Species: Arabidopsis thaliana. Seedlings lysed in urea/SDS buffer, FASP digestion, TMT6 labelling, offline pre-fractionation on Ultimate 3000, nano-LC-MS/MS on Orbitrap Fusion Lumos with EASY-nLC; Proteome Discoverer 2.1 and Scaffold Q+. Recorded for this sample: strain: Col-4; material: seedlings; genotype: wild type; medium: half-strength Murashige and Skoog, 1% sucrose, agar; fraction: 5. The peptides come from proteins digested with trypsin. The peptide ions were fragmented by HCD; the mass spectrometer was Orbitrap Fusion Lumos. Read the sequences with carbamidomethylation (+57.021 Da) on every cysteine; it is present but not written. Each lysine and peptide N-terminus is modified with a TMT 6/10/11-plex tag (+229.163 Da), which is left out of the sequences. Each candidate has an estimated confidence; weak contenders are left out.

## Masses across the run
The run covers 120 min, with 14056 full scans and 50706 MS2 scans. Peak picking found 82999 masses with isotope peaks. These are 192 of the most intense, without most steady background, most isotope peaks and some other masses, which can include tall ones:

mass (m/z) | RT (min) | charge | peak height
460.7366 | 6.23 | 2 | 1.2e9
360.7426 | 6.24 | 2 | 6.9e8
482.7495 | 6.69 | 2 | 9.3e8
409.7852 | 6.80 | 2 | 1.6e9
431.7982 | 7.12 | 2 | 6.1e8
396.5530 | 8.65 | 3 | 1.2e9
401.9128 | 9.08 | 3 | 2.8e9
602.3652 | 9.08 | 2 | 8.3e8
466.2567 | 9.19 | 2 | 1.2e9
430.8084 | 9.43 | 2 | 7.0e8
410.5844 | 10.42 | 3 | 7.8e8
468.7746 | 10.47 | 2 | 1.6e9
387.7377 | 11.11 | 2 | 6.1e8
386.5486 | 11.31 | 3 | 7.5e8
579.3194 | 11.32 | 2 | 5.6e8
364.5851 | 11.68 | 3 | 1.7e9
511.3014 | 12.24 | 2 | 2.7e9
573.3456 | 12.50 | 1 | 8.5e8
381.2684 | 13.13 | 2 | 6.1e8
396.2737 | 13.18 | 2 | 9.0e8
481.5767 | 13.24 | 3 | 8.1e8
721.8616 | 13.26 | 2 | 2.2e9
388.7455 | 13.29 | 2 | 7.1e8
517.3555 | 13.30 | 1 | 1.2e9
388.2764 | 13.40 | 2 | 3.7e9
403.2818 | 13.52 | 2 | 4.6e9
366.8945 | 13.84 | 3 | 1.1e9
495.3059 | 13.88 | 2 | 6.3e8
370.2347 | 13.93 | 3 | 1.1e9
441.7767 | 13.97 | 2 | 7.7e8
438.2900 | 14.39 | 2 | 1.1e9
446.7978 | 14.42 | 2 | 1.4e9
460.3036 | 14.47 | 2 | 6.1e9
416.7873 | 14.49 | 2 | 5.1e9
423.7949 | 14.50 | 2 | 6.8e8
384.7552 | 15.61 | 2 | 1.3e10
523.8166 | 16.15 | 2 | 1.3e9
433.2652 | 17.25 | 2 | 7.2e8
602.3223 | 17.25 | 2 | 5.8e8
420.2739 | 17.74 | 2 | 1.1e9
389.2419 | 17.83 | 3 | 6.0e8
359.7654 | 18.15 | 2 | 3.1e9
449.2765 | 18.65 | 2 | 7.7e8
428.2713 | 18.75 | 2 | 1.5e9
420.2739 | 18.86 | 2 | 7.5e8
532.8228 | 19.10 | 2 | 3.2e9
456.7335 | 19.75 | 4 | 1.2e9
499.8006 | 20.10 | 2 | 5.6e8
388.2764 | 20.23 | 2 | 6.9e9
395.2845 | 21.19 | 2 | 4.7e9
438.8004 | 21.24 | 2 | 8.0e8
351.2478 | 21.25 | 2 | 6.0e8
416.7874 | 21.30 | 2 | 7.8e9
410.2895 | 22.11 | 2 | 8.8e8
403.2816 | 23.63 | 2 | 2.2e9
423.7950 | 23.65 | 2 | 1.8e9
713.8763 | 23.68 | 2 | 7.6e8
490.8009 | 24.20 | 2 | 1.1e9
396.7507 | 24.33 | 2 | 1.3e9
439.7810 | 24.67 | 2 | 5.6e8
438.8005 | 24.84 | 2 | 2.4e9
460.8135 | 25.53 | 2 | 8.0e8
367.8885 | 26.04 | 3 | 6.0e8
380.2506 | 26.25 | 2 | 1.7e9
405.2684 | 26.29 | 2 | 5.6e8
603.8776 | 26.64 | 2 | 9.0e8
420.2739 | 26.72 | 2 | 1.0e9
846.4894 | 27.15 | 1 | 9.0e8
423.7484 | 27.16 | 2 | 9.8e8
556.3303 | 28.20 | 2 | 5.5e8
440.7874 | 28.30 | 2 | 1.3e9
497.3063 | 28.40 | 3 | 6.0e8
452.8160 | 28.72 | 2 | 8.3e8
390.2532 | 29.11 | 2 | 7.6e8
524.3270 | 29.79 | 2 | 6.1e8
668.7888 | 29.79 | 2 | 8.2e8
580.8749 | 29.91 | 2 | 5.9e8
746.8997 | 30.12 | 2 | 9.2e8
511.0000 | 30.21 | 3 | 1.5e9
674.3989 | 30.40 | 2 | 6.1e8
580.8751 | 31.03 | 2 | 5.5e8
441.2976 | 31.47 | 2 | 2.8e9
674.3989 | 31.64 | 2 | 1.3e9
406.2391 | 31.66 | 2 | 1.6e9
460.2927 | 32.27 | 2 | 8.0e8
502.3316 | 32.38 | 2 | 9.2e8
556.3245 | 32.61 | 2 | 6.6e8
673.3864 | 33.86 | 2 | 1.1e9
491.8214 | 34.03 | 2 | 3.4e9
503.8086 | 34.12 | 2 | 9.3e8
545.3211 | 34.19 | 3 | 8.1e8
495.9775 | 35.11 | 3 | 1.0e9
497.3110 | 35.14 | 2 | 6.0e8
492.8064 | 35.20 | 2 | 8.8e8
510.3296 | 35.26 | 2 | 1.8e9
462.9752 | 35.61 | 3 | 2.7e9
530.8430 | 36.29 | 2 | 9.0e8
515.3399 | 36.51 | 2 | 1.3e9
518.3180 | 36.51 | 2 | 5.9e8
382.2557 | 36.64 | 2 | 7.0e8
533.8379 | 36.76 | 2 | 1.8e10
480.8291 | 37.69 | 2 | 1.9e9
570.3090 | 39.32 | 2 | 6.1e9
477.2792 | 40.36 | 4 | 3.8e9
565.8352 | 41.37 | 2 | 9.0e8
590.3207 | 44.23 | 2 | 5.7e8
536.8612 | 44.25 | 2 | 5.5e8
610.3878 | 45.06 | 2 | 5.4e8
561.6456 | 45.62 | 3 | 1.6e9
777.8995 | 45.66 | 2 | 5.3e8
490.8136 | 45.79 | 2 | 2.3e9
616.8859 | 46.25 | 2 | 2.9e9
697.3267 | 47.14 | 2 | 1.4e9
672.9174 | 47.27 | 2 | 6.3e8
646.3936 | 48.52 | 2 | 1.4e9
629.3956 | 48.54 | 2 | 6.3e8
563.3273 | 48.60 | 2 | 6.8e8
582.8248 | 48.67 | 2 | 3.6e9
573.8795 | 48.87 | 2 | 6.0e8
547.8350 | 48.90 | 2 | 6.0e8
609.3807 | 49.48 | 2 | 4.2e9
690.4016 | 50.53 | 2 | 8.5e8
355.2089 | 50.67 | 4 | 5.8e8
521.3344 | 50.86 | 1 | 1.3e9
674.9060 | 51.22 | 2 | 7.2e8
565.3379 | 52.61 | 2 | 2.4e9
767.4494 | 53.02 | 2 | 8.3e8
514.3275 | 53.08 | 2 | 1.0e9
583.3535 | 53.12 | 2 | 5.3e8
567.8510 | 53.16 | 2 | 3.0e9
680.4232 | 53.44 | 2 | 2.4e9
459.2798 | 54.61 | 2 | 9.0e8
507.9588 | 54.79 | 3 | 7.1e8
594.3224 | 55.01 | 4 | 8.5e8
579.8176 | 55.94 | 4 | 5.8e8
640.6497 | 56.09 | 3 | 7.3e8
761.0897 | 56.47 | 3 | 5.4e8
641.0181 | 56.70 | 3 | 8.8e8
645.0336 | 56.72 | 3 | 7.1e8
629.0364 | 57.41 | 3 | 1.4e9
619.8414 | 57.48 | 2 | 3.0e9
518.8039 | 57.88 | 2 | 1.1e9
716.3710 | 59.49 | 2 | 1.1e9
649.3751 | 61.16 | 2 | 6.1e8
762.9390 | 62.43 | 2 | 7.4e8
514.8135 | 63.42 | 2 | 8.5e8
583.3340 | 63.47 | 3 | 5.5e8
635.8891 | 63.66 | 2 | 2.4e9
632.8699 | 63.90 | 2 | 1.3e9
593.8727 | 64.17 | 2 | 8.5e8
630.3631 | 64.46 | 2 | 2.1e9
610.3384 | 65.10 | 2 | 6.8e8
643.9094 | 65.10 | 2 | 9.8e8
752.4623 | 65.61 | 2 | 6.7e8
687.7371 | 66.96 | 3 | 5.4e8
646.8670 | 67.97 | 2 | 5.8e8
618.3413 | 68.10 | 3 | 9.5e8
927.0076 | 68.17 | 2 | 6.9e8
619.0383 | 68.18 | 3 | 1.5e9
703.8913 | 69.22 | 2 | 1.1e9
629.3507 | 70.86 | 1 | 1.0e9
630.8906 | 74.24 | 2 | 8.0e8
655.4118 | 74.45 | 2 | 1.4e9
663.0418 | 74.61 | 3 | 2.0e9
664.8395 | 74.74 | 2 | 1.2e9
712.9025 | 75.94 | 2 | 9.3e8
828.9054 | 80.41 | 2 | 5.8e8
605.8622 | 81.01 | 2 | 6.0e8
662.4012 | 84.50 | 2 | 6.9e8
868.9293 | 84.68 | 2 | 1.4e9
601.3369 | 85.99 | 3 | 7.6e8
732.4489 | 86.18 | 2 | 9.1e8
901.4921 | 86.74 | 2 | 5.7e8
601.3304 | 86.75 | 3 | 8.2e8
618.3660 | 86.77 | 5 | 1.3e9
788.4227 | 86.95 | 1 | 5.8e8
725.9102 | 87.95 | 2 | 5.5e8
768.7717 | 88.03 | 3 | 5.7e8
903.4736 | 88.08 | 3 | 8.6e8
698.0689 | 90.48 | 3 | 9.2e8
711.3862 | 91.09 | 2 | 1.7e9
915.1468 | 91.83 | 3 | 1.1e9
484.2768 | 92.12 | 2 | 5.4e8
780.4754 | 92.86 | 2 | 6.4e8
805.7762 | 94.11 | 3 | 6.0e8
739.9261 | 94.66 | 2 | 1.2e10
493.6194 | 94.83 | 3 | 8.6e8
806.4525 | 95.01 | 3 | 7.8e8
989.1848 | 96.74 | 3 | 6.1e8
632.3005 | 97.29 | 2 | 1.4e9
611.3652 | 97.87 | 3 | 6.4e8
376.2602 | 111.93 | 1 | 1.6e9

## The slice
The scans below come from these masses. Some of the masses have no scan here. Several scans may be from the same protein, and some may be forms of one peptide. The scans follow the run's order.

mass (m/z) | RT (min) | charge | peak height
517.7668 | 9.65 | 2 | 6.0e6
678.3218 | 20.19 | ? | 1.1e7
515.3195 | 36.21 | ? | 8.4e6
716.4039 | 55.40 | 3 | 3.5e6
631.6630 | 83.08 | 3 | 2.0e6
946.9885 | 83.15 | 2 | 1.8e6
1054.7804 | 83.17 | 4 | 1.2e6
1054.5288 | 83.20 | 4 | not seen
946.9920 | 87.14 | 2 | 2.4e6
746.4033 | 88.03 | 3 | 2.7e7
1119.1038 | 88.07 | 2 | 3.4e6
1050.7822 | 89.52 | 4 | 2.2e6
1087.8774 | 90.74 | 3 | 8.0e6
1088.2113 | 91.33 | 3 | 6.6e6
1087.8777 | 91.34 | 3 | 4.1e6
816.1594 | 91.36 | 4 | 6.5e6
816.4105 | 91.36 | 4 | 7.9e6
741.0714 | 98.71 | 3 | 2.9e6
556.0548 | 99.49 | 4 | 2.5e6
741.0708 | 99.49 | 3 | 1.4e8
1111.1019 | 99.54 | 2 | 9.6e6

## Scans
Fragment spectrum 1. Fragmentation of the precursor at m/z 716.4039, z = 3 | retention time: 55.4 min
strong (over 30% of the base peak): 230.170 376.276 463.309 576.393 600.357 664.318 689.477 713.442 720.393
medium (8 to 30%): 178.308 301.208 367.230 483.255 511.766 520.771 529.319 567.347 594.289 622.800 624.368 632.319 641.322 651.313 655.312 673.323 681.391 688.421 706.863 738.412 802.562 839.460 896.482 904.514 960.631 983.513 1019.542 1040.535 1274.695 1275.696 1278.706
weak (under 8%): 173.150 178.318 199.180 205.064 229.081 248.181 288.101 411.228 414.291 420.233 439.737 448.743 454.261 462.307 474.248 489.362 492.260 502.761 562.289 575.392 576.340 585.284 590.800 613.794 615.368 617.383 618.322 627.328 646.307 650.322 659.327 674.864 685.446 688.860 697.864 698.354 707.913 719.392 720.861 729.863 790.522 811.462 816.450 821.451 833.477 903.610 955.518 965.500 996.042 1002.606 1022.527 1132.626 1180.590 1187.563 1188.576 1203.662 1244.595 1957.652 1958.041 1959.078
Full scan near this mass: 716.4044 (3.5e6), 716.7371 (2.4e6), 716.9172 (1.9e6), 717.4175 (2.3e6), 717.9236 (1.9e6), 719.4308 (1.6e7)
Marked peaks: y1 = 376.276, y2 = 463.309, y3 = 576.393, y4 = 689.477, y5 = 802.562, y6 = 903.610, y7 = 960.631, b1 = 367.230, b2 = 454.261, b3 = 567.347, b4 = 624.368, b5 = 681.391, b6 = 738.412, b7 = 839.460, b7(2+) = 420.233, b8 = 896.482, b8(2+) = 448.743, b9 = 983.513, b9(2+) = 492.260, b10 = 1040.535, b10(2+) = 520.771, b11 = 1187.563, b11(2+) = 594.289, b12 = 1244.595, b12(2+) = 622.800, b13(2+) = 673.323, b14(2+) = 729.863, b7-H2O = 821.451, b7-H2O(2+) = 411.228, b8-H2O(2+) = 439.737, b9-H2O = 965.500, b9-H2O(2+) = 483.255, b10-H2O = 1022.527, b10-H2O(2+) = 511.766, b11-H2O(2+) = 585.284, b12-CH4SO = 1180.590, b12-H2O(2+) = 613.794, b13-H2O(2+) = 664.318, b14-H2O(2+) = 720.861, a7 = 811.462, a9 = 955.518, internal GM(ox) = 205.064, whole tag = 230.170, b11+i = 1188.576
Best match: HSLGGGTGSGM(ox)GTLLISK 0.99
Source protein: Tubulin beta-3 chain (TUBB3, Q9ASR0) (or a close relative)

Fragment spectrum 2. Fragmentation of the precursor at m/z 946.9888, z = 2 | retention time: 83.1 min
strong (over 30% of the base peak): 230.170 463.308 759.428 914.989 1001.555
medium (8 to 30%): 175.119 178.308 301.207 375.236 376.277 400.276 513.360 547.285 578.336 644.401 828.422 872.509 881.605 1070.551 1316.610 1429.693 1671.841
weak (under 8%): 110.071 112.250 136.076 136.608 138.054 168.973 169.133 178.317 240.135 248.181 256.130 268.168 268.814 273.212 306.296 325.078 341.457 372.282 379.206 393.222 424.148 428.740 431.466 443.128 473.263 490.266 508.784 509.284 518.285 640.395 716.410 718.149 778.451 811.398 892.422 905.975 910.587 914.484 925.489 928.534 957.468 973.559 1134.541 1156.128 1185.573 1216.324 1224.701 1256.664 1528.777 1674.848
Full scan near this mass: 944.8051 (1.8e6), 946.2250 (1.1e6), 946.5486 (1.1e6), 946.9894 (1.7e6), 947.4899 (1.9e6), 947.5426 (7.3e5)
Marked peaks: y1 = 175.119, y3 = 375.236, y4 = 490.266, y8 = 892.422, y10 = 1134.541, b1 = 301.207, b2 = 400.276, b3 = 513.360, b4 = 644.401, b5 = 759.428, b6 = 872.509, b7 = 1001.555, y8-CH4SO = 828.422, y9-CH4SO = 957.468, y10-CH4SO = 1070.551, y11-CH4SO = 1185.573, y12-CH4SO = 1316.610, y13-CH4SO = 1429.693, y14-CH4SO = 1528.777, a1 = 273.212, a2 = 372.282, a7 = 973.559, precursor-CH4SO(2+) = 914.989, internal PGT = 256.130, whole tag = 230.170
Best match: AVLMDLEPGTM(ox)DSLR 0.50; else AVLMDLEPGTM(ox)DSIR 0.50
These differ only by I and L, which have the same mass.
Source protein: Tubulin beta-3 chain (TUBB3, Q9ASR0) (or a close relative)

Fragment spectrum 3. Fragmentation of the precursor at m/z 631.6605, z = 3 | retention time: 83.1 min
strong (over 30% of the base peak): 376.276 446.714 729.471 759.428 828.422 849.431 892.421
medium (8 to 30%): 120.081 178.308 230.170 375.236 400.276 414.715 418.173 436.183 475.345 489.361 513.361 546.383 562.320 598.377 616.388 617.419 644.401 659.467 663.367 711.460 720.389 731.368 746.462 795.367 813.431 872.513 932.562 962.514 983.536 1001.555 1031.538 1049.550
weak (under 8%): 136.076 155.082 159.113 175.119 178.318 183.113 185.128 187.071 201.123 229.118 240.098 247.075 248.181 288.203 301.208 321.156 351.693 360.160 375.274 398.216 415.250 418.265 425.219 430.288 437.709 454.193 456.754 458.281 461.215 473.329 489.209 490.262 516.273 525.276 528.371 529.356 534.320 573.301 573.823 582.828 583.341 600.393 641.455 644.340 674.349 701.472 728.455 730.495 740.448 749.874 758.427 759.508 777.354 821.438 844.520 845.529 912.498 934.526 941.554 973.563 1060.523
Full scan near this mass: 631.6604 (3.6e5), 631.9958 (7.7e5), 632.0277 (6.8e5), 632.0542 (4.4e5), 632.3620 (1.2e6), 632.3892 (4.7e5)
Marked peaks: y1 = 175.119, y2 = 288.203, y3 = 375.236, y4 = 490.262, y7 = 795.367, y8 = 892.421, y8(2+) = 446.714, b1 = 301.208, b2 = 400.276, b3 = 513.361, b4 = 644.401, b5 = 759.428, b6 = 872.513, b7 = 1001.555, y5-CH4SO = 573.301, y6-CH4SO = 674.349, y7-CH4SO = 731.368, y7-H2O = 777.354, y8-CH4SO = 828.422, y8-CH4SO(2+) = 414.715, y8-H2O(2+) = 437.709, b7-H2O = 983.536, a6 = 844.520, a7 = 973.563, internal LMD = 360.160, whole tag = 230.170
Best match: AVLMDLEPGTM(ox)DSLR 0.50; else AVLMDLEPGTM(ox)DSIR 0.50
These differ only by I and L, which have the same mass.
Source protein: Tubulin beta-3 chain (TUBB3, Q9ASR0) (or a close relative)

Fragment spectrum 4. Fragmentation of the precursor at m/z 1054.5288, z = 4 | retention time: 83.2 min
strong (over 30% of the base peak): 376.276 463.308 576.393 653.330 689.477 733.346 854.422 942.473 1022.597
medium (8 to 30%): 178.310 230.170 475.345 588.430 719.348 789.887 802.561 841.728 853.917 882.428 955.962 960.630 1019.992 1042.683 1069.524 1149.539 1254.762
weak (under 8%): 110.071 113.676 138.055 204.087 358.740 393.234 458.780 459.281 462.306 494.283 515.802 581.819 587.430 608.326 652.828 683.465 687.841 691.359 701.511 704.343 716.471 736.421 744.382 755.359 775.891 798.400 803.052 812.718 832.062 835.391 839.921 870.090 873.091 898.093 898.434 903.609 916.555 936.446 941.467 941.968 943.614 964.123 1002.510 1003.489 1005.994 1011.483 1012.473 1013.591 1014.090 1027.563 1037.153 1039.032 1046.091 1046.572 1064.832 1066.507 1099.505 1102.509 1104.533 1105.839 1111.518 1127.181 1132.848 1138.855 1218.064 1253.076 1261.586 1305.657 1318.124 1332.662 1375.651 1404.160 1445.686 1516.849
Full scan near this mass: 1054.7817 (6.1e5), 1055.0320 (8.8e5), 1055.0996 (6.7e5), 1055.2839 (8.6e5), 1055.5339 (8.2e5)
Relative to scan 1, this peptide measures about 2067.90 Da heavier. Shared peaks include that scan's y1, y2, y3, y4, y5, y6 and y7.
Marked peaks: y1 = 376.276, y2 = 463.308, y3 = 576.393, y4 = 689.477, y5 = 802.561, y6 = 903.609, y7 = 960.630, b1 = 587.430, b2 = 716.471, b2(2+) = 358.740, b4 = 916.555, b4(2+) = 458.780, b5(2+) = 515.802, b7 = 1305.657, b7(2+) = 653.330, b8(2+) = 733.346, b9(2+) = 789.887, b10(2+) = 853.917, b11(2+) = 882.428, b12(2+) = 955.962, b13(2+) = 1019.992, b14(2+) = 1069.524, b15(2+) = 1149.539, b16(2+) = 1218.064, b17(2+) = 1261.586, b18(2+) = 1318.124, b19(3+) = 898.093, y15-CH4SO = 1516.849, b13-NH3(2+) = 1011.483, b17-NH3(2+) = 1253.076, immonium H = 110.071, whole tag = 230.170, b4(2+)+i = 459.281, b10(2+)+i = 854.422, b19(3+)+i = 898.434
Best match: KEAENCDCLQGFQVCHSLGGGTGSGM(ox)GTLLISK 0.99
Source protein: Tubulin beta-3 chain (TUBB3, Q9ASR0) (or a close relative)
Looks chimeric with: YTGGM(ox)VPDVNQIIVK, charge 2, m/z 1054.60; its peaks: y2 = 475.345, b2 = 494.283, y3 = 588.430, b4 = 608.326, y4 = 701.511, b5 = 755.359, y6 = 943.614, y7 = 1042.683, b8 = 1066.507, y9 = 1254.762

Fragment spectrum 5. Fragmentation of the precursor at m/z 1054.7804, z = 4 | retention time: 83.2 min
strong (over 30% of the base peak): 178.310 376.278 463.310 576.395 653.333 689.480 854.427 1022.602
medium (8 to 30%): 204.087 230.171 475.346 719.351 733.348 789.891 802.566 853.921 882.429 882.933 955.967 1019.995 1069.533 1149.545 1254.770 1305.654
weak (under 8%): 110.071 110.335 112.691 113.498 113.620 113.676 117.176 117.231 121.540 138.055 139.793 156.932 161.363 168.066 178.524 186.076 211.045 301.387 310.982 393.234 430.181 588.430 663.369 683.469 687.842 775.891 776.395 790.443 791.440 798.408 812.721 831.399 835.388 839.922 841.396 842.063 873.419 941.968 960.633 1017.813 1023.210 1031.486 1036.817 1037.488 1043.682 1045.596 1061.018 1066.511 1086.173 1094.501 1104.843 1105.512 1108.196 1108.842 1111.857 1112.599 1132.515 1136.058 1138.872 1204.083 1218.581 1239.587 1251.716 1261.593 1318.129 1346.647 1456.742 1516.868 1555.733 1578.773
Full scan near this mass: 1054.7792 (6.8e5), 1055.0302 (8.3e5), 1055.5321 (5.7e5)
Marked peaks: y1 = 376.278, y2 = 463.310, y3 = 576.395, y4 = 689.480, y5 = 802.566, y7 = 960.633, y10 = 1251.716, b7 = 1305.654, b7(2+) = 653.333, b8(2+) = 733.348, b9 = 1578.773, b9(2+) = 789.891, b10(2+) = 853.921, b11(2+) = 882.429, b12(2+) = 955.967, b13(2+) = 1019.995, b14(2+) = 1069.533, b15(2+) = 1149.545, b17(2+) = 1261.593, b17(3+) = 841.396, b18(2+) = 1318.129, b19(2+) = 1346.647, b24(3+) = 1017.813, b25(3+) = 1036.817, b27(3+) = 1104.843, y15-CH4SO = 1516.868, b11-H2O(2+) = 873.419, b14-NH3(2+) = 1061.018, immonium H = 110.071, whole tag = 230.171, b10(2+)+i = 854.427, b11(2+)+i = 882.933
Best match: KEAENCDCLQGFQVCHSLGGGTGSGM(ox)GTLLISK as its M+1 isotope 0.99
Source protein: Tubulin beta-3 chain (TUBB3, Q9ASR0) (or a close relative)

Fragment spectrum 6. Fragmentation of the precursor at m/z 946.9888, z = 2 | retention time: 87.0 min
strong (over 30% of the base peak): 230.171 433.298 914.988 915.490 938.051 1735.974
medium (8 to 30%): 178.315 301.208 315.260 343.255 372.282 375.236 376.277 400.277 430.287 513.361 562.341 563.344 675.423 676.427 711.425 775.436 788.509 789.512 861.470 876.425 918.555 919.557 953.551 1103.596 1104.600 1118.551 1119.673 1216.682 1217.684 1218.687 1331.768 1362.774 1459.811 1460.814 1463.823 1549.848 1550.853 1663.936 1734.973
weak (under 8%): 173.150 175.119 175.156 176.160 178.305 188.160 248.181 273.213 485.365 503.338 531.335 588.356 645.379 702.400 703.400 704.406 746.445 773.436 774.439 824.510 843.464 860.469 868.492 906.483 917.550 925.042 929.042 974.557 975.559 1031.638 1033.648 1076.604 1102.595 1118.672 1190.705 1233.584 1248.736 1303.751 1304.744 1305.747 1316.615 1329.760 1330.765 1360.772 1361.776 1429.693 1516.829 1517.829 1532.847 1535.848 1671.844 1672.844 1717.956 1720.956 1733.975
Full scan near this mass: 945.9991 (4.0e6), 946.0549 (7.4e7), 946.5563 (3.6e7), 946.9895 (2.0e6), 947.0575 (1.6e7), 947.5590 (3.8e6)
Marked peaks: y1 = 175.119, y3 = 375.236, y8 = 876.425, y10 = 1118.551, y11 = 1233.584, b1 = 301.208, b2 = 400.277, b3 = 513.361, y12-CH4SO = 1316.615, y13-CH4SO = 1429.693, b5-CH4SO = 711.425, b6-CH4SO = 824.510, b7-CH4SO = 953.551, a1 = 273.213, a2 = 372.282, a3 = 485.365, precursor-CH4SO(2+) = 914.988, whole tag = 230.171, precursor-CH4SO(2+)+i = 915.490
Best match: AVLM(ox)DLEPGTMDSLR 0.45; else AVLM(ox)DLEPGTMDSIR 0.45
These differ only by I and L, which have the same mass.
Source protein: Tubulin beta-3 chain (TUBB3, Q9ASR0) (or a close relative)

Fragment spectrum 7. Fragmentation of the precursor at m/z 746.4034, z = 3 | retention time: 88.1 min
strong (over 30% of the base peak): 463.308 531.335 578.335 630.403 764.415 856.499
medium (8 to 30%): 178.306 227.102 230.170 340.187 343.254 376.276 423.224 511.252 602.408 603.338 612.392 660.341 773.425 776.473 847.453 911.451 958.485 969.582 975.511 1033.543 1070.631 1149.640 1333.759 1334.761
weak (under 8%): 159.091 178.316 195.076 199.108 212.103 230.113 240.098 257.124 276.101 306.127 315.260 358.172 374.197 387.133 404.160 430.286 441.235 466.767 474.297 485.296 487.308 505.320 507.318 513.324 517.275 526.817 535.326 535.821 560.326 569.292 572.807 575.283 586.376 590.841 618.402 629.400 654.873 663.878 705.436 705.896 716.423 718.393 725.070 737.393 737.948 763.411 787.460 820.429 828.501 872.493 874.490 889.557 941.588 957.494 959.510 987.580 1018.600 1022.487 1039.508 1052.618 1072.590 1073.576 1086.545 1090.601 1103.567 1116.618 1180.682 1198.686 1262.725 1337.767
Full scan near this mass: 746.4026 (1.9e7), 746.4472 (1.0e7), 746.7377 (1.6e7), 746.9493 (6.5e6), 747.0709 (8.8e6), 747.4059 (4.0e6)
Marked peaks: y1 = 376.276, y2 = 463.308, y3 = 578.335, y4 = 764.415, y5 = 911.451, y6 = 1039.508, b2 = 430.286, b3 = 531.335, b4 = 630.403, b6 = 856.499, b7 = 969.582, b8 = 1070.631, b9 = 1198.686, y3-H2O = 560.326, y4-NH3(2+) = 374.197, y5-CH4SO = 847.453, y6-CH4SO = 975.511, y6-NH3 = 1022.487, y6-H2O(2+) = 511.252, y7-CH4SO = 1103.567, y7-H2O(2+) = 575.283, b3-H2O = 513.324, b4-H2O = 612.392, b8-H2O = 1052.618, b9-H2O = 1180.682, a4 = 602.408, a6 = 828.501, a7 = 941.588, precursor-CH4SO(3+) = 725.070, internal PE-CO = 199.108, internal TQ-H2O = 212.103, internal PE = 227.102, internal TQ = 230.113, internal QQ = 257.124, internal QM(ox) = 276.101, internal PEL = 340.187, internal TQQ = 358.172, internal QQM(ox) = 404.160, internal PELT = 441.235, internal PELTQ = 569.292, immonium W = 159.091, whole tag = 230.170
Best match: SLTVPELTQQM(ox)WDSK 0.99
Source protein: Tubulin beta-3 chain (TUBB3, Q9ASR0) (or a close relative)
Looks chimeric with: IMEIASLEK, charge 2, m/z 746.45; its peaks: b2 = 474.297, y2 = 505.320, b3 = 603.338, y3 = 618.402, y4 = 705.436, b4 = 716.423, y5 = 776.473, b5 = 787.460, b6 = 874.490, y6 = 889.557, b7 = 987.580, y7 = 1018.600, b8 = 1116.618, y8 = 1149.640

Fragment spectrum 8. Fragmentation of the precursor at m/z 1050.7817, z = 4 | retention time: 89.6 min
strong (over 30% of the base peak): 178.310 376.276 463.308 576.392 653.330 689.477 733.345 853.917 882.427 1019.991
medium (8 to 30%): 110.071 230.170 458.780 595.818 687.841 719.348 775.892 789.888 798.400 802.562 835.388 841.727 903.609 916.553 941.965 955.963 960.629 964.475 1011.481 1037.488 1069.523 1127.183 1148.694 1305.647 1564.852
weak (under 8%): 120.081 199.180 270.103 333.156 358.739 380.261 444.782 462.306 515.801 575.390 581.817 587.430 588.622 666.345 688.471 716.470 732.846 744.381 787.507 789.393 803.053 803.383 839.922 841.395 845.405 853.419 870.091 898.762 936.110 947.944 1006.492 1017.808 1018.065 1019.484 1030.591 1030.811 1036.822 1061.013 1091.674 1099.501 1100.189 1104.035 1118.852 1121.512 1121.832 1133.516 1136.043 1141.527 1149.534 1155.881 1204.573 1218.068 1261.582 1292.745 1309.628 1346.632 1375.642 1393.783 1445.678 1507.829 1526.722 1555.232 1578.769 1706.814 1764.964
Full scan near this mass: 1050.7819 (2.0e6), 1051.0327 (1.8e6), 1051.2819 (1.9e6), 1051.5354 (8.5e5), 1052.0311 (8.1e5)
Marked peaks: y1 = 376.276, y2 = 463.308, y3 = 576.392, y4 = 689.477, y5 = 802.562, y6 = 903.609, y7 = 960.629, y8 = 1091.674, y9 = 1148.694, y11 = 1292.745, y12 = 1393.783, y14 = 1507.829, y15 = 1564.852, y17 = 1764.964, b1 = 587.430, b2 = 716.470, b2(2+) = 358.739, b3 = 787.507, b4 = 916.553, b4(2+) = 458.780, b5 = 1030.591, b5(2+) = 515.801, b6(2+) = 595.818, b7 = 1305.647, b7(2+) = 653.330, b8(2+) = 733.345, b9 = 1578.769, b9(2+) = 789.888, b10 = 1706.814, b10(2+) = 853.917, b11(2+) = 882.427, b12(2+) = 955.963, b13(2+) = 1019.991, b14(2+) = 1069.523, b15(2+) = 1149.534, b16(2+) = 1218.068, b17(2+) = 1261.582, b17(3+) = 841.395, b19(2+) = 1346.632, b21(3+) = 936.110, b24(3+) = 1017.808, b25(3+) = 1036.822, b27(3+) = 1099.501, b10-NH3(2+) = 845.405, b13-NH3(2+) = 1011.481, b14-NH3(2+) = 1061.013, b18-NH3(2+) = 1309.628, b22-NH3(2+) = 1445.678, a2 = 688.471, internal QGF = 333.156, immonium H = 110.071, immonium F = 120.081, whole tag = 230.170, b17(3+)+i = 841.727
Best match: KEAENCDCLQGFQVCHSLGGGTGSGMGTLLISK as its M+1 isotope 0.90
Source protein: Tubulin beta-3 chain (TUBB3, Q9ASR0) (or a close relative)

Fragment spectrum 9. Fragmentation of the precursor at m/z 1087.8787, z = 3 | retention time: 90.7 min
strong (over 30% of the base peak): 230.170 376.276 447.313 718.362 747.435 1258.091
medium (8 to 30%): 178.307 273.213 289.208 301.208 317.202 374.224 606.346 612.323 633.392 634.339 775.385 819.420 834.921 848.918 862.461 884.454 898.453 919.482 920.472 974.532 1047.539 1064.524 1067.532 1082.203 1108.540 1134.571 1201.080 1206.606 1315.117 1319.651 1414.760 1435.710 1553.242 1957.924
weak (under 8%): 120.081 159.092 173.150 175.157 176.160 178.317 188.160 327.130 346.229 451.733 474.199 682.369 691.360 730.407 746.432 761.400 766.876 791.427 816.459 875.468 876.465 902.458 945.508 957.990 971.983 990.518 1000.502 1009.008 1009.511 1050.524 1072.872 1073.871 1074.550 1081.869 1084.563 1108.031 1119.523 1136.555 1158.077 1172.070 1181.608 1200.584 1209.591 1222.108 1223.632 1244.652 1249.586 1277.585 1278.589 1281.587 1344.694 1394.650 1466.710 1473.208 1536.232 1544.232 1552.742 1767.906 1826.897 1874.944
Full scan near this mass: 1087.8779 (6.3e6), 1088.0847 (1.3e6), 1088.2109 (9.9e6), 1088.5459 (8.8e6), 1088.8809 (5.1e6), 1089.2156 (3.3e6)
Marked peaks: y1 = 376.276, y2 = 447.313, y3 = 633.392, y4 = 747.435, y5 = 862.461, y6 = 919.482, y7 = 990.518, y8 = 1047.539, y9 = 1134.571, y11 = 1319.651, y12 = 1466.710, y15 = 1826.897, y20(2+) = 1222.108, y25(2+) = 1473.208, b1 = 317.202, b2 = 374.224, b4 = 634.339, b5 = 691.360, b6 = 819.420, b7 = 920.472, b8 = 1067.532, b9 = 1223.632, b9(2+) = 612.323, b11 = 1435.710, b11(2+) = 718.362, b12(2+) = 775.385, b13(2+) = 848.918, b14(2+) = 898.453, b15(2+) = 971.983, b16(2+) = 1000.502, b17(2+) = 1064.524, b18(2+) = 1108.031, b19(2+) = 1136.555, b20(2+) = 1172.070, b21(2+) = 1200.584, b22(2+) = 1258.091, b23(2+) = 1315.117, y4-NH3 = 730.407, y6-NH3(2+) = 451.733, b7-H2O = 902.458, b9-NH3 = 1206.606, b12-NH3(2+) = 766.876, b22-NH3(2+) = 1249.586, a1 = 289.208, a2 = 346.229, a4 = 606.346, a6 = 791.427, precursor-H2O(3+) = 1081.869, precursor-NH3(3+) = 1082.203, internal PDN = 327.130, internal PDNF = 474.199, immonium F = 120.081, immonium W = 159.092, whole tag = 230.170, b18(2+)+i = 1108.540, b21(2+)+i = 1201.080
Best match: SGPYGQTFRPDNFVFGQSGAGN(deam)NWAK 0.99
Source protein: Tubulin beta-3 chain (TUBB3, Q9ASR0)

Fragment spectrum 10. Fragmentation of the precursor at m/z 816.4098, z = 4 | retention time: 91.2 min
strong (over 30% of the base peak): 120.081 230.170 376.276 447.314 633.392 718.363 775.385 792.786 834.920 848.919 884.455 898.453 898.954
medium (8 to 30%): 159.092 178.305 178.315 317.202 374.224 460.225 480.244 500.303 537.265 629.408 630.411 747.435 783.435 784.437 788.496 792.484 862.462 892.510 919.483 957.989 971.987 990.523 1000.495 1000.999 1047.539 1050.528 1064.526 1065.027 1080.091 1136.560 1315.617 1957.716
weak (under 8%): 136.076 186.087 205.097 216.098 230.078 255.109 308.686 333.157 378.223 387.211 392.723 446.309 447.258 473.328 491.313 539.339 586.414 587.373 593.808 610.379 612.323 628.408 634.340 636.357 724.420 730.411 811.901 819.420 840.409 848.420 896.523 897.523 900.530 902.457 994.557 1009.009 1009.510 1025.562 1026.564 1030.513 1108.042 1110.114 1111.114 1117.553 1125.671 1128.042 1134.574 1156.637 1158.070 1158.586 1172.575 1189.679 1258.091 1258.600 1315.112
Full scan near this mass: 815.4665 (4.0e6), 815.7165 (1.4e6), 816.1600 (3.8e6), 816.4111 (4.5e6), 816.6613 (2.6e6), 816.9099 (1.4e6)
Marked peaks: y1 = 376.276, y2 = 447.314, y3 = 633.392, y4 = 747.435, y5 = 862.462, y6 = 919.483, y7 = 990.523, y8 = 1047.539, y9 = 1134.574, b1 = 317.202, b2 = 374.224, b4 = 634.340, b6 = 819.420, b9(2+) = 612.323, b11(2+) = 718.363, b12(2+) = 775.385, b13(2+) = 848.919, b14(2+) = 898.453, b15(2+) = 971.987, b16(2+) = 1000.495, b17(2+) = 1064.526, b18(2+) = 1108.042, b19(2+) = 1136.560, b22(2+) = 1258.091, b23(2+) = 1315.112, y3-NH3(2+) = 308.686, y4-NH3 = 730.411, y8-NH3 = 1030.513, y9-NH3 = 1117.553, y14-NH3(2+) = 848.420, b7-H2O = 902.457, b13-NH3(2+) = 840.409, b19-NH3(2+) = 1128.042, precursor-NH3(4+) = 811.901, internal GQ = 186.087, internal FG = 205.097, internal QS = 216.098, internal DN = 230.078, internal FGQ = 333.157, immonium F = 120.081, immonium Y = 136.076, immonium W = 159.092, whole tag = 230.170, b14(2+)+i = 898.954, b16(2+)+i = 1000.999, b17(2+)+i = 1065.027, b22(2+)+i = 1258.600, b23(2+)+i = 1315.617
Best match: SGPYGQTFRPDNFVFGQSGAGN(deam)NWAK as its M+1 isotope 0.90
Source protein: Tubulin beta-3 chain (TUBB3, Q9ASR0)

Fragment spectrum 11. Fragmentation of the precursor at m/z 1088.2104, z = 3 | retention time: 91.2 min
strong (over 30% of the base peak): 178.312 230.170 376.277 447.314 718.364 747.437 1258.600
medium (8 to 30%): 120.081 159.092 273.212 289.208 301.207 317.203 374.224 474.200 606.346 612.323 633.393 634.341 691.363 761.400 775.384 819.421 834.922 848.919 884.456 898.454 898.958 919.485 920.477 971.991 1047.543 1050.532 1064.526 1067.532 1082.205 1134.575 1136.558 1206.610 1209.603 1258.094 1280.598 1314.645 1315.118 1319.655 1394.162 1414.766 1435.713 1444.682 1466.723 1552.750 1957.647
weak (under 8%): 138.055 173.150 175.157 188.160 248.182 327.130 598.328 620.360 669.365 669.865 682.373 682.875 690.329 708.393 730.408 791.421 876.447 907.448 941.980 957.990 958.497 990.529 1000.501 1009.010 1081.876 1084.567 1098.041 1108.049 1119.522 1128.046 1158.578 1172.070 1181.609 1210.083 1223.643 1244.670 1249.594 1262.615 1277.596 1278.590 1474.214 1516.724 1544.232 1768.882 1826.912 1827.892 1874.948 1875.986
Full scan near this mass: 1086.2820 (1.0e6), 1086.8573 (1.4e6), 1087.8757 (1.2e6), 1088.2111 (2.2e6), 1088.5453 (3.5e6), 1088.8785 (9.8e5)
Marked peaks: y1 = 376.277, y2 = 447.314, y3 = 633.393, y4 = 747.437, y6 = 919.485, y7 = 990.529, y8 = 1047.543, y9 = 1134.575, y11 = 1319.655, y12 = 1466.723, y15 = 1826.912, y18(2+) = 1098.041, y22(2+) = 1314.645, b1 = 317.203, b2 = 374.224, b4 = 634.341, b5 = 691.363, b6 = 819.421, b7 = 920.477, b8 = 1067.532, b9 = 1223.643, b9(2+) = 612.323, b11 = 1435.713, b11(2+) = 718.364, b12(2+) = 775.384, b13(2+) = 848.919, b14(2+) = 898.454, b15(2+) = 971.991, b16(2+) = 1000.501, b17(2+) = 1064.526, b18(2+) = 1108.049, b19(2+) = 1136.558, b20(2+) = 1172.070, b22(2+) = 1258.094, b23(2+) = 1315.118, y4-NH3 = 730.408, b9-NH3 = 1206.610, b19-NH3(2+) = 1128.046, b22-NH3(2+) = 1249.594, a1 = 289.208, a4 = 606.346, a6 = 791.421, precursor-H2O(3+) = 1081.876, precursor-NH3(3+) = 1082.205, internal PDN = 327.130, internal PDNF = 474.200, immonium F = 120.081, immonium W = 159.092, whole tag = 230.170, b14(2+)+i = 898.958, b22(2+)+i = 1258.600
Best match: SGPYGQTFRPDNFVFGQSGAGN(deam)NWAK as its M+1 isotope 0.90
Source protein: Tubulin beta-3 chain (TUBB3, Q9ASR0)

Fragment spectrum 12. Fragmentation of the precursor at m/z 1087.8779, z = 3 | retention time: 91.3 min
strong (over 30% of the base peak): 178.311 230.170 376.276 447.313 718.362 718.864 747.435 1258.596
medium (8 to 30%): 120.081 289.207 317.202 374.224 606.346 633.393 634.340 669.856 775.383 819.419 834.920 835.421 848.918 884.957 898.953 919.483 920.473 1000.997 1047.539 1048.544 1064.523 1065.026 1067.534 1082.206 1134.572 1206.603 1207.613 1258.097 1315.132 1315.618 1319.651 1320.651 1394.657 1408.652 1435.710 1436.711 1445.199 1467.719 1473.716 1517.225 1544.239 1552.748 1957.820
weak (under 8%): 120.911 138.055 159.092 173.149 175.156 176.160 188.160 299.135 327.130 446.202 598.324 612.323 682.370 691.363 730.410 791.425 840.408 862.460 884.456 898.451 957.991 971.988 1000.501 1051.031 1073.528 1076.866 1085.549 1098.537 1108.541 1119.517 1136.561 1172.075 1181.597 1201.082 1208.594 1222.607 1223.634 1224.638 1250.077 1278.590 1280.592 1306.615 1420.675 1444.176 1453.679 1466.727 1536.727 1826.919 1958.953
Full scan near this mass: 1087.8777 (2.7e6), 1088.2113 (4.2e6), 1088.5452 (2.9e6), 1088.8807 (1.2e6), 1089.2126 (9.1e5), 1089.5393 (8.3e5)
The same precursor as scan 9. Shared peaks include that scan's y4, y5, y6, y8, y9, y11, y12 and y15.
Marked peaks: y1 = 376.276, y2 = 447.313, y3 = 633.393, y4 = 747.435, y5 = 862.460, y6 = 919.483, y8 = 1047.539, y9 = 1134.572, y11 = 1319.651, y12 = 1466.727, y15 = 1826.919, b1 = 317.202, b2 = 374.224, b4 = 634.340, b5 = 691.363, b6 = 819.419, b7 = 920.473, b8 = 1067.534, b9 = 1223.634, b9(2+) = 612.323, b11 = 1435.710, b11(2+) = 718.362, b12(2+) = 775.383, b13(2+) = 848.918, b14(2+) = 898.451, b15(2+) = 971.988, b16(2+) = 1000.501, b17(2+) = 1064.523, b19(2+) = 1136.561, b20(2+) = 1172.075, b22(2+) = 1258.097, y4-NH3 = 730.410, b9-NH3 = 1206.603, b13-NH3(2+) = 840.408, b23-NH3(2+) = 1306.615, a1 = 289.207, a4 = 606.346, a6 = 791.425, precursor-NH3(3+) = 1082.206, internal PDN = 327.130, internal PYGQ = 446.202, immonium F = 120.081, immonium W = 159.092, whole tag = 230.170, b11(2+)+i = 718.864, b16(2+)+i = 1000.997, y8+i = 1048.544, b17(2+)+i = 1065.026, b9-NH3+i = 1207.613, b9+i = 1224.638, y11+i = 1320.651, b11+i = 1436.711, y12+i = 1467.719
Best match: SGPYGQTFRPDNFVFGQSGAGN(deam)NWAK 0.99
Source protein: Tubulin beta-3 chain (TUBB3, Q9ASR0)

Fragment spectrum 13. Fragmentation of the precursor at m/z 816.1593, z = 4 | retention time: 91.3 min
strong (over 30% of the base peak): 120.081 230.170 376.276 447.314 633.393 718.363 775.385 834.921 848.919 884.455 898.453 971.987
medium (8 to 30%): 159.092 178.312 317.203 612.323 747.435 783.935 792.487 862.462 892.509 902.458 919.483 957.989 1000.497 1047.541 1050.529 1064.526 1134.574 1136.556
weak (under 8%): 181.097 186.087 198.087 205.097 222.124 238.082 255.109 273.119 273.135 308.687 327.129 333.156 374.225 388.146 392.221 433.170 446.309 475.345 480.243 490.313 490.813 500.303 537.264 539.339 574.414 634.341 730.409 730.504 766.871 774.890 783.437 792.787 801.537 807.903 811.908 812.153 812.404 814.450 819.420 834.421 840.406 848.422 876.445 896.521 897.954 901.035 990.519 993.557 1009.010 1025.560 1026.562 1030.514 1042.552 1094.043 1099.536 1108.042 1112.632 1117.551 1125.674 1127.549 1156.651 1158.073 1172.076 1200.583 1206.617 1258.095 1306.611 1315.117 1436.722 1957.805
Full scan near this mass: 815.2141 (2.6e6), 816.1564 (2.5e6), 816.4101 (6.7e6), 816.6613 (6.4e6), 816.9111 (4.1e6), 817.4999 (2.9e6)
Same neutral mass as scan 12, in a different charge state and at about the same time. Recurring here: scan 12's y1, y2, y3, y4, y5, y6, y8 and y9.
Marked peaks: y1 = 376.276, y2 = 447.314, y3 = 633.393, y4 = 747.435, y5 = 862.462, y6 = 919.483, y7 = 990.519, y8 = 1047.541, y9 = 1134.574, b1 = 317.203, b2 = 374.225, b4 = 634.341, b6 = 819.420, b9(2+) = 612.323, b11(2+) = 718.363, b12(2+) = 775.385, b13(2+) = 848.919, b14(2+) = 898.453, b15(2+) = 971.987, b16(2+) = 1000.497, b17(2+) = 1064.526, b18(2+) = 1108.042, b19(2+) = 1136.556, b20(2+) = 1172.076, b21(2+) = 1200.583, b22(2+) = 1258.095, b23(2+) = 1315.117, y3-NH3(2+) = 308.687, y4-NH3 = 730.409, y8-NH3 = 1030.514, y9-NH3 = 1117.551, y13-NH3(2+) = 774.890, y14-NH3(2+) = 848.422, b7-H2O = 902.458, b9-NH3 = 1206.617, b12-NH3(2+) = 766.871, b13-NH3(2+) = 840.406, b18-NH3(2+) = 1099.536, b19-H2O(2+) = 1127.549, b23-NH3(2+) = 1306.611, precursor-NH3(4+) = 811.908, internal GQ = 186.087, internal FG = 205.097, internal GQS-H2O = 255.109, internal GQS = 273.119, internal PDN = 327.129, internal FGQ = 333.156, immonium F = 120.081, immonium W = 159.092, whole tag = 230.170, precursor-NH3(4+)+i = 812.153, precursor-NH3(4+)+2i = 812.404
Best match: SGPYGQTFRPDNFVFGQSGAGN(deam)NWAK 0.99
Source protein: Tubulin beta-3 chain (TUBB3, Q9ASR0)

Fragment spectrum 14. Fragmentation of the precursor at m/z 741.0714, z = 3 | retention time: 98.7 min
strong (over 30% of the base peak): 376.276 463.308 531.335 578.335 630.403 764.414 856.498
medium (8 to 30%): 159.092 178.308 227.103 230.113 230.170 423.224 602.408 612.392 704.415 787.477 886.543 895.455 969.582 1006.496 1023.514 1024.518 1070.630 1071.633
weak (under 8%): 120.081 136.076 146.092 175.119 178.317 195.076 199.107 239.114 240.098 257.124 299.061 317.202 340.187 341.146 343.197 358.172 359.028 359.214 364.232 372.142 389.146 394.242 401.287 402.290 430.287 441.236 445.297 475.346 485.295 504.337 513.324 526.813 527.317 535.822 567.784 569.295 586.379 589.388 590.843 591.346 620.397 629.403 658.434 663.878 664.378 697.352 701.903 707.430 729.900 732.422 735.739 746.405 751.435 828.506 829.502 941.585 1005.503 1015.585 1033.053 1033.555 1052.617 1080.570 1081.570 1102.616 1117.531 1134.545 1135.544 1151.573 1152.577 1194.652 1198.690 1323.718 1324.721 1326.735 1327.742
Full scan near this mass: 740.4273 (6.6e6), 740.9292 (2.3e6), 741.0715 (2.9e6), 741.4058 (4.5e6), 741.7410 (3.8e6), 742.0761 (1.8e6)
Relative to scan 7, this peptide measures about 16.00 Da lighter. Recurring here: scan 7's b6, b7, b8, b9, y1, y2, y3 and y4. Shifted by that mass: scan 7's y5 to 895.455, y6 to 1023.514.
Marked peaks: y1 = 376.276, y2 = 463.308, y3 = 578.335, y4 = 764.414, y5 = 895.455, y6 = 1023.514, y7 = 1151.573, b1 = 317.202, b2 = 430.287, b3 = 531.335, b4 = 630.403, b6 = 856.498, b7 = 969.582, b8 = 1070.630, b9 = 1198.690, y2-H2O = 445.297, y4-H2O = 746.405, y6-H2O = 1005.503, y6-NH3 = 1006.496, y7-NH3 = 1134.545, b3-H2O = 513.324, b4-H2O = 612.392, b8-H2O = 1052.617, a2 = 402.290, a4 = 602.408, a6 = 828.506, a7 = 941.585, internal PE-CO = 199.107, internal PE = 227.103, internal TQ = 230.113, internal QQ = 257.124, internal PEL = 340.187, internal LTQ = 343.197, internal TQQ = 358.172, internal WDS = 389.146, internal PELT = 441.236, internal PELTQ = 569.295, internal PELTQQ = 697.352, immonium W = 159.092, whole tag = 230.170, a6+i = 829.502, y6+i = 1024.518, b8+i = 1071.633, y7-NH3+i = 1135.544, y7+i = 1152.577
Best match: SLTVPELTQQMWDSK 0.99
Source protein: Tubulin beta-3 chain (TUBB3, Q9ASR0) (or a close relative)

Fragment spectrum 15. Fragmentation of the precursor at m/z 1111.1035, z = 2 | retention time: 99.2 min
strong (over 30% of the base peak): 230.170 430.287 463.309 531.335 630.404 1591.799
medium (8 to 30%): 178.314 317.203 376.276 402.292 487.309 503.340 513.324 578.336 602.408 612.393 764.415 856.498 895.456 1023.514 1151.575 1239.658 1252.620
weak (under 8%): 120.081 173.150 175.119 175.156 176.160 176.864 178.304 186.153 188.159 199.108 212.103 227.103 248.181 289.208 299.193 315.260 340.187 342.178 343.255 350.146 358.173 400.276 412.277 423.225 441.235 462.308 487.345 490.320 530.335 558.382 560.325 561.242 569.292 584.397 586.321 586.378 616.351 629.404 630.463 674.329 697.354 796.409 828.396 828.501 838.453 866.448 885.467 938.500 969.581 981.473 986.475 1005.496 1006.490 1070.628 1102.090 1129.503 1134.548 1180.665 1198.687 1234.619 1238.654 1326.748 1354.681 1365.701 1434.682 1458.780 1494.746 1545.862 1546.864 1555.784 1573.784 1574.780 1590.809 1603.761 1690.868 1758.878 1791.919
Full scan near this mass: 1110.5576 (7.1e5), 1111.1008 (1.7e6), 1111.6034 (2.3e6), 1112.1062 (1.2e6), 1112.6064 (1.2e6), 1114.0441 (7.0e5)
The same neutral mass as scan 14, in a different charge state and at about the same time. Recurring here: scan 14's b9, y1, y2, y3, y4, y5, y6 and y7.
Marked peaks: y1 = 376.276, y2 = 463.309, y3 = 578.336, y4 = 764.415, y5 = 895.456, y6 = 1023.514, y7 = 1151.575, y8 = 1252.620, y9 = 1365.701, y10 = 1494.746, y11 = 1591.799, y11(2+) = 796.409, y12 = 1690.868, y13 = 1791.919, b1 = 317.203, b2 = 430.287, b3 = 531.335, b4 = 630.404, b6 = 856.498, b7 = 969.581, b8 = 1070.628, b9 = 1198.687, b10 = 1326.748, y3-H2O = 560.325, y6-H2O = 1005.496, y6-NH3 = 1006.490, y7-NH3 = 1134.548, y8-H2O = 1234.619, y11-H2O = 1573.784, y11-NH3 = 1574.780, b2-H2O = 412.277, b3-H2O = 513.324, b4-H2O = 612.393, a1 = 289.208, a2 = 402.292, a3 = 503.340, a4 = 602.408, a6 = 828.501, precursor-H2O(2+) = 1102.090, internal PE-CO = 199.108, internal PE = 227.103, internal PEL = 340.187, internal TQQ = 358.173, internal PELT = 441.235, internal PELTQ = 569.292, internal PELTQQ = 697.354, whole tag = 230.170
Best match: SLTVPELTQQMWDSK 0.99
Source protein: Tubulin beta-3 chain (TUBB3, Q9ASR0) (or a close relative)

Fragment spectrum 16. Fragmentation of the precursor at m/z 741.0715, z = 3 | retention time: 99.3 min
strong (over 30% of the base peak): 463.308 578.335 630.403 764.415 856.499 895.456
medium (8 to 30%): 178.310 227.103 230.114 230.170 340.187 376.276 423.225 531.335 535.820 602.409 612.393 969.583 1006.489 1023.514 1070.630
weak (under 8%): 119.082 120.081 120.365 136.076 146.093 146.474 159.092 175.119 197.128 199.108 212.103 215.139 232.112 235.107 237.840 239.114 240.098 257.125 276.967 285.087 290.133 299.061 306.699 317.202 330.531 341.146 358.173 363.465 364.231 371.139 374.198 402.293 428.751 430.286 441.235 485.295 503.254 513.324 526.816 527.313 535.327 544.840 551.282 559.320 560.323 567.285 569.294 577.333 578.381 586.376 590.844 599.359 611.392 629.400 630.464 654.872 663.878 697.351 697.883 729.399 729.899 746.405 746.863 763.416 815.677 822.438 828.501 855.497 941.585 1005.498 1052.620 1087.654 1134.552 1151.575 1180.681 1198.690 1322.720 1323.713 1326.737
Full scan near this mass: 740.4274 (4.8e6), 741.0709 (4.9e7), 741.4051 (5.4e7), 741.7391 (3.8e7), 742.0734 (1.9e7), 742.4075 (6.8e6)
Same neutral mass as scan 15, at another charge and at about the same time. Shared peaks include that scan's b10, y1, y2, y3, y4, y5, y6 and y7.
Marked peaks: y1 = 376.276, y2 = 463.308, y3 = 578.335, y4 = 764.415, y5 = 895.456, y6 = 1023.514, y7 = 1151.575, b1 = 317.202, b2 = 430.286, b3 = 531.335, b4 = 630.403, b6 = 856.499, b7 = 969.583, b8 = 1070.630, b9 = 1198.690, b10 = 1326.737, y3-H2O = 560.323, y4-H2O = 746.405, y4-NH3(2+) = 374.198, y6-H2O = 1005.498, y6-NH3 = 1006.489, y6-H2O(2+) = 503.254, y7-NH3 = 1134.552, y7-H2O(2+) = 567.285, b3-H2O = 513.324, b4-H2O = 612.393, b8-H2O = 1052.620, b9-H2O = 1180.681, a2 = 402.293, a4 = 602.409, a6 = 828.501, a7 = 941.585, internal VP = 197.128, internal PE-CO = 199.108, internal TQ-H2O = 212.103, internal LT = 215.139, internal PE = 227.103, internal TQ = 230.114, internal QQ = 257.125, internal PEL = 340.187, internal TQQ = 358.173, internal PELT = 441.235, internal PELTQ = 569.294, internal PELTQQ = 697.351, immonium W = 159.092, whole tag = 230.170
Best match: SLTVPELTQQMWDSK 0.99
Source protein: Tubulin beta-3 chain (TUBB3, Q9ASR0) (or a close relative)

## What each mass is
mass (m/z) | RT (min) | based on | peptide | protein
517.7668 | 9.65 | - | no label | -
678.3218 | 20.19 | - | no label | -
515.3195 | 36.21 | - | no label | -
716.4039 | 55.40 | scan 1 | HSLGGGTGSGM(ox)GTLLISK | TUBB3 (or a close relative)
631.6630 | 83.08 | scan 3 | AVLMDLEPGTM(ox)DSLR (I or L uncertain) | TUBB3 (or a close relative)
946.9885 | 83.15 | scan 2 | AVLMDLEPGTM(ox)DSLR (I or L uncertain) | TUBB3 (or a close relative)
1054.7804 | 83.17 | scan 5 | KEAENCDCLQGFQVCHSLGGGTGSGM(ox)GTLLISK as its M+1 isotope | TUBB3 (or a close relative)
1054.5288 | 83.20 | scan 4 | KEAENCDCLQGFQVCHSLGGGTGSGM(ox)GTLLISK | TUBB3 (or a close relative)
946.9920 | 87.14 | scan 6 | AVLM(ox)DLEPGTMDSLR (I or L uncertain) | TUBB3 (or a close relative)
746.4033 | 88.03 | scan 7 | SLTVPELTQQM(ox)WDSK | TUBB3 (or a close relative)
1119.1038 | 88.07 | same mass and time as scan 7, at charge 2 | SLTVPELTQQM(ox)WDSK | TUBB3 (or a close relative)
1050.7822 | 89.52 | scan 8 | KEAENCDCLQGFQVCHSLGGGTGSGMGTLLISK as its M+1 isotope | TUBB3 (or a close relative)
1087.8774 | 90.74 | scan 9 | SGPYGQTFRPDNFVFGQSGAGN(deam)NWAK | TUBB3
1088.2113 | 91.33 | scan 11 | SGPYGQTFRPDNFVFGQSGAGN(deam)NWAK as its M+1 isotope | TUBB3
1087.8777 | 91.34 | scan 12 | SGPYGQTFRPDNFVFGQSGAGN(deam)NWAK | TUBB3
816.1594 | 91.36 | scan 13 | SGPYGQTFRPDNFVFGQSGAGN(deam)NWAK | TUBB3
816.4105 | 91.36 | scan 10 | SGPYGQTFRPDNFVFGQSGAGN(deam)NWAK as its M+1 isotope | TUBB3
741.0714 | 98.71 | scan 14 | SLTVPELTQQMWDSK | TUBB3 (or a close relative)
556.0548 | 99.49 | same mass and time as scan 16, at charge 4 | SLTVPELTQQMWDSK | TUBB3 (or a close relative)
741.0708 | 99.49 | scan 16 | SLTVPELTQQMWDSK | TUBB3 (or a close relative)
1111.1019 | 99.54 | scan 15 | SLTVPELTQQMWDSK | TUBB3 (or a close relative)

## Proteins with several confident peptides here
- Scans 1, 2, 3, 4, 5, 6, 7, 8, 9, 10, 11, 12, 13, 14, 15 and 16: 5 peptides of Tubulin beta-3 chain (TUBB3, Q9ASR0). These scans cover residues 63-103, 122-154 and 283-297 of its 450 residues. 4 of the peptides could also come from a close relative.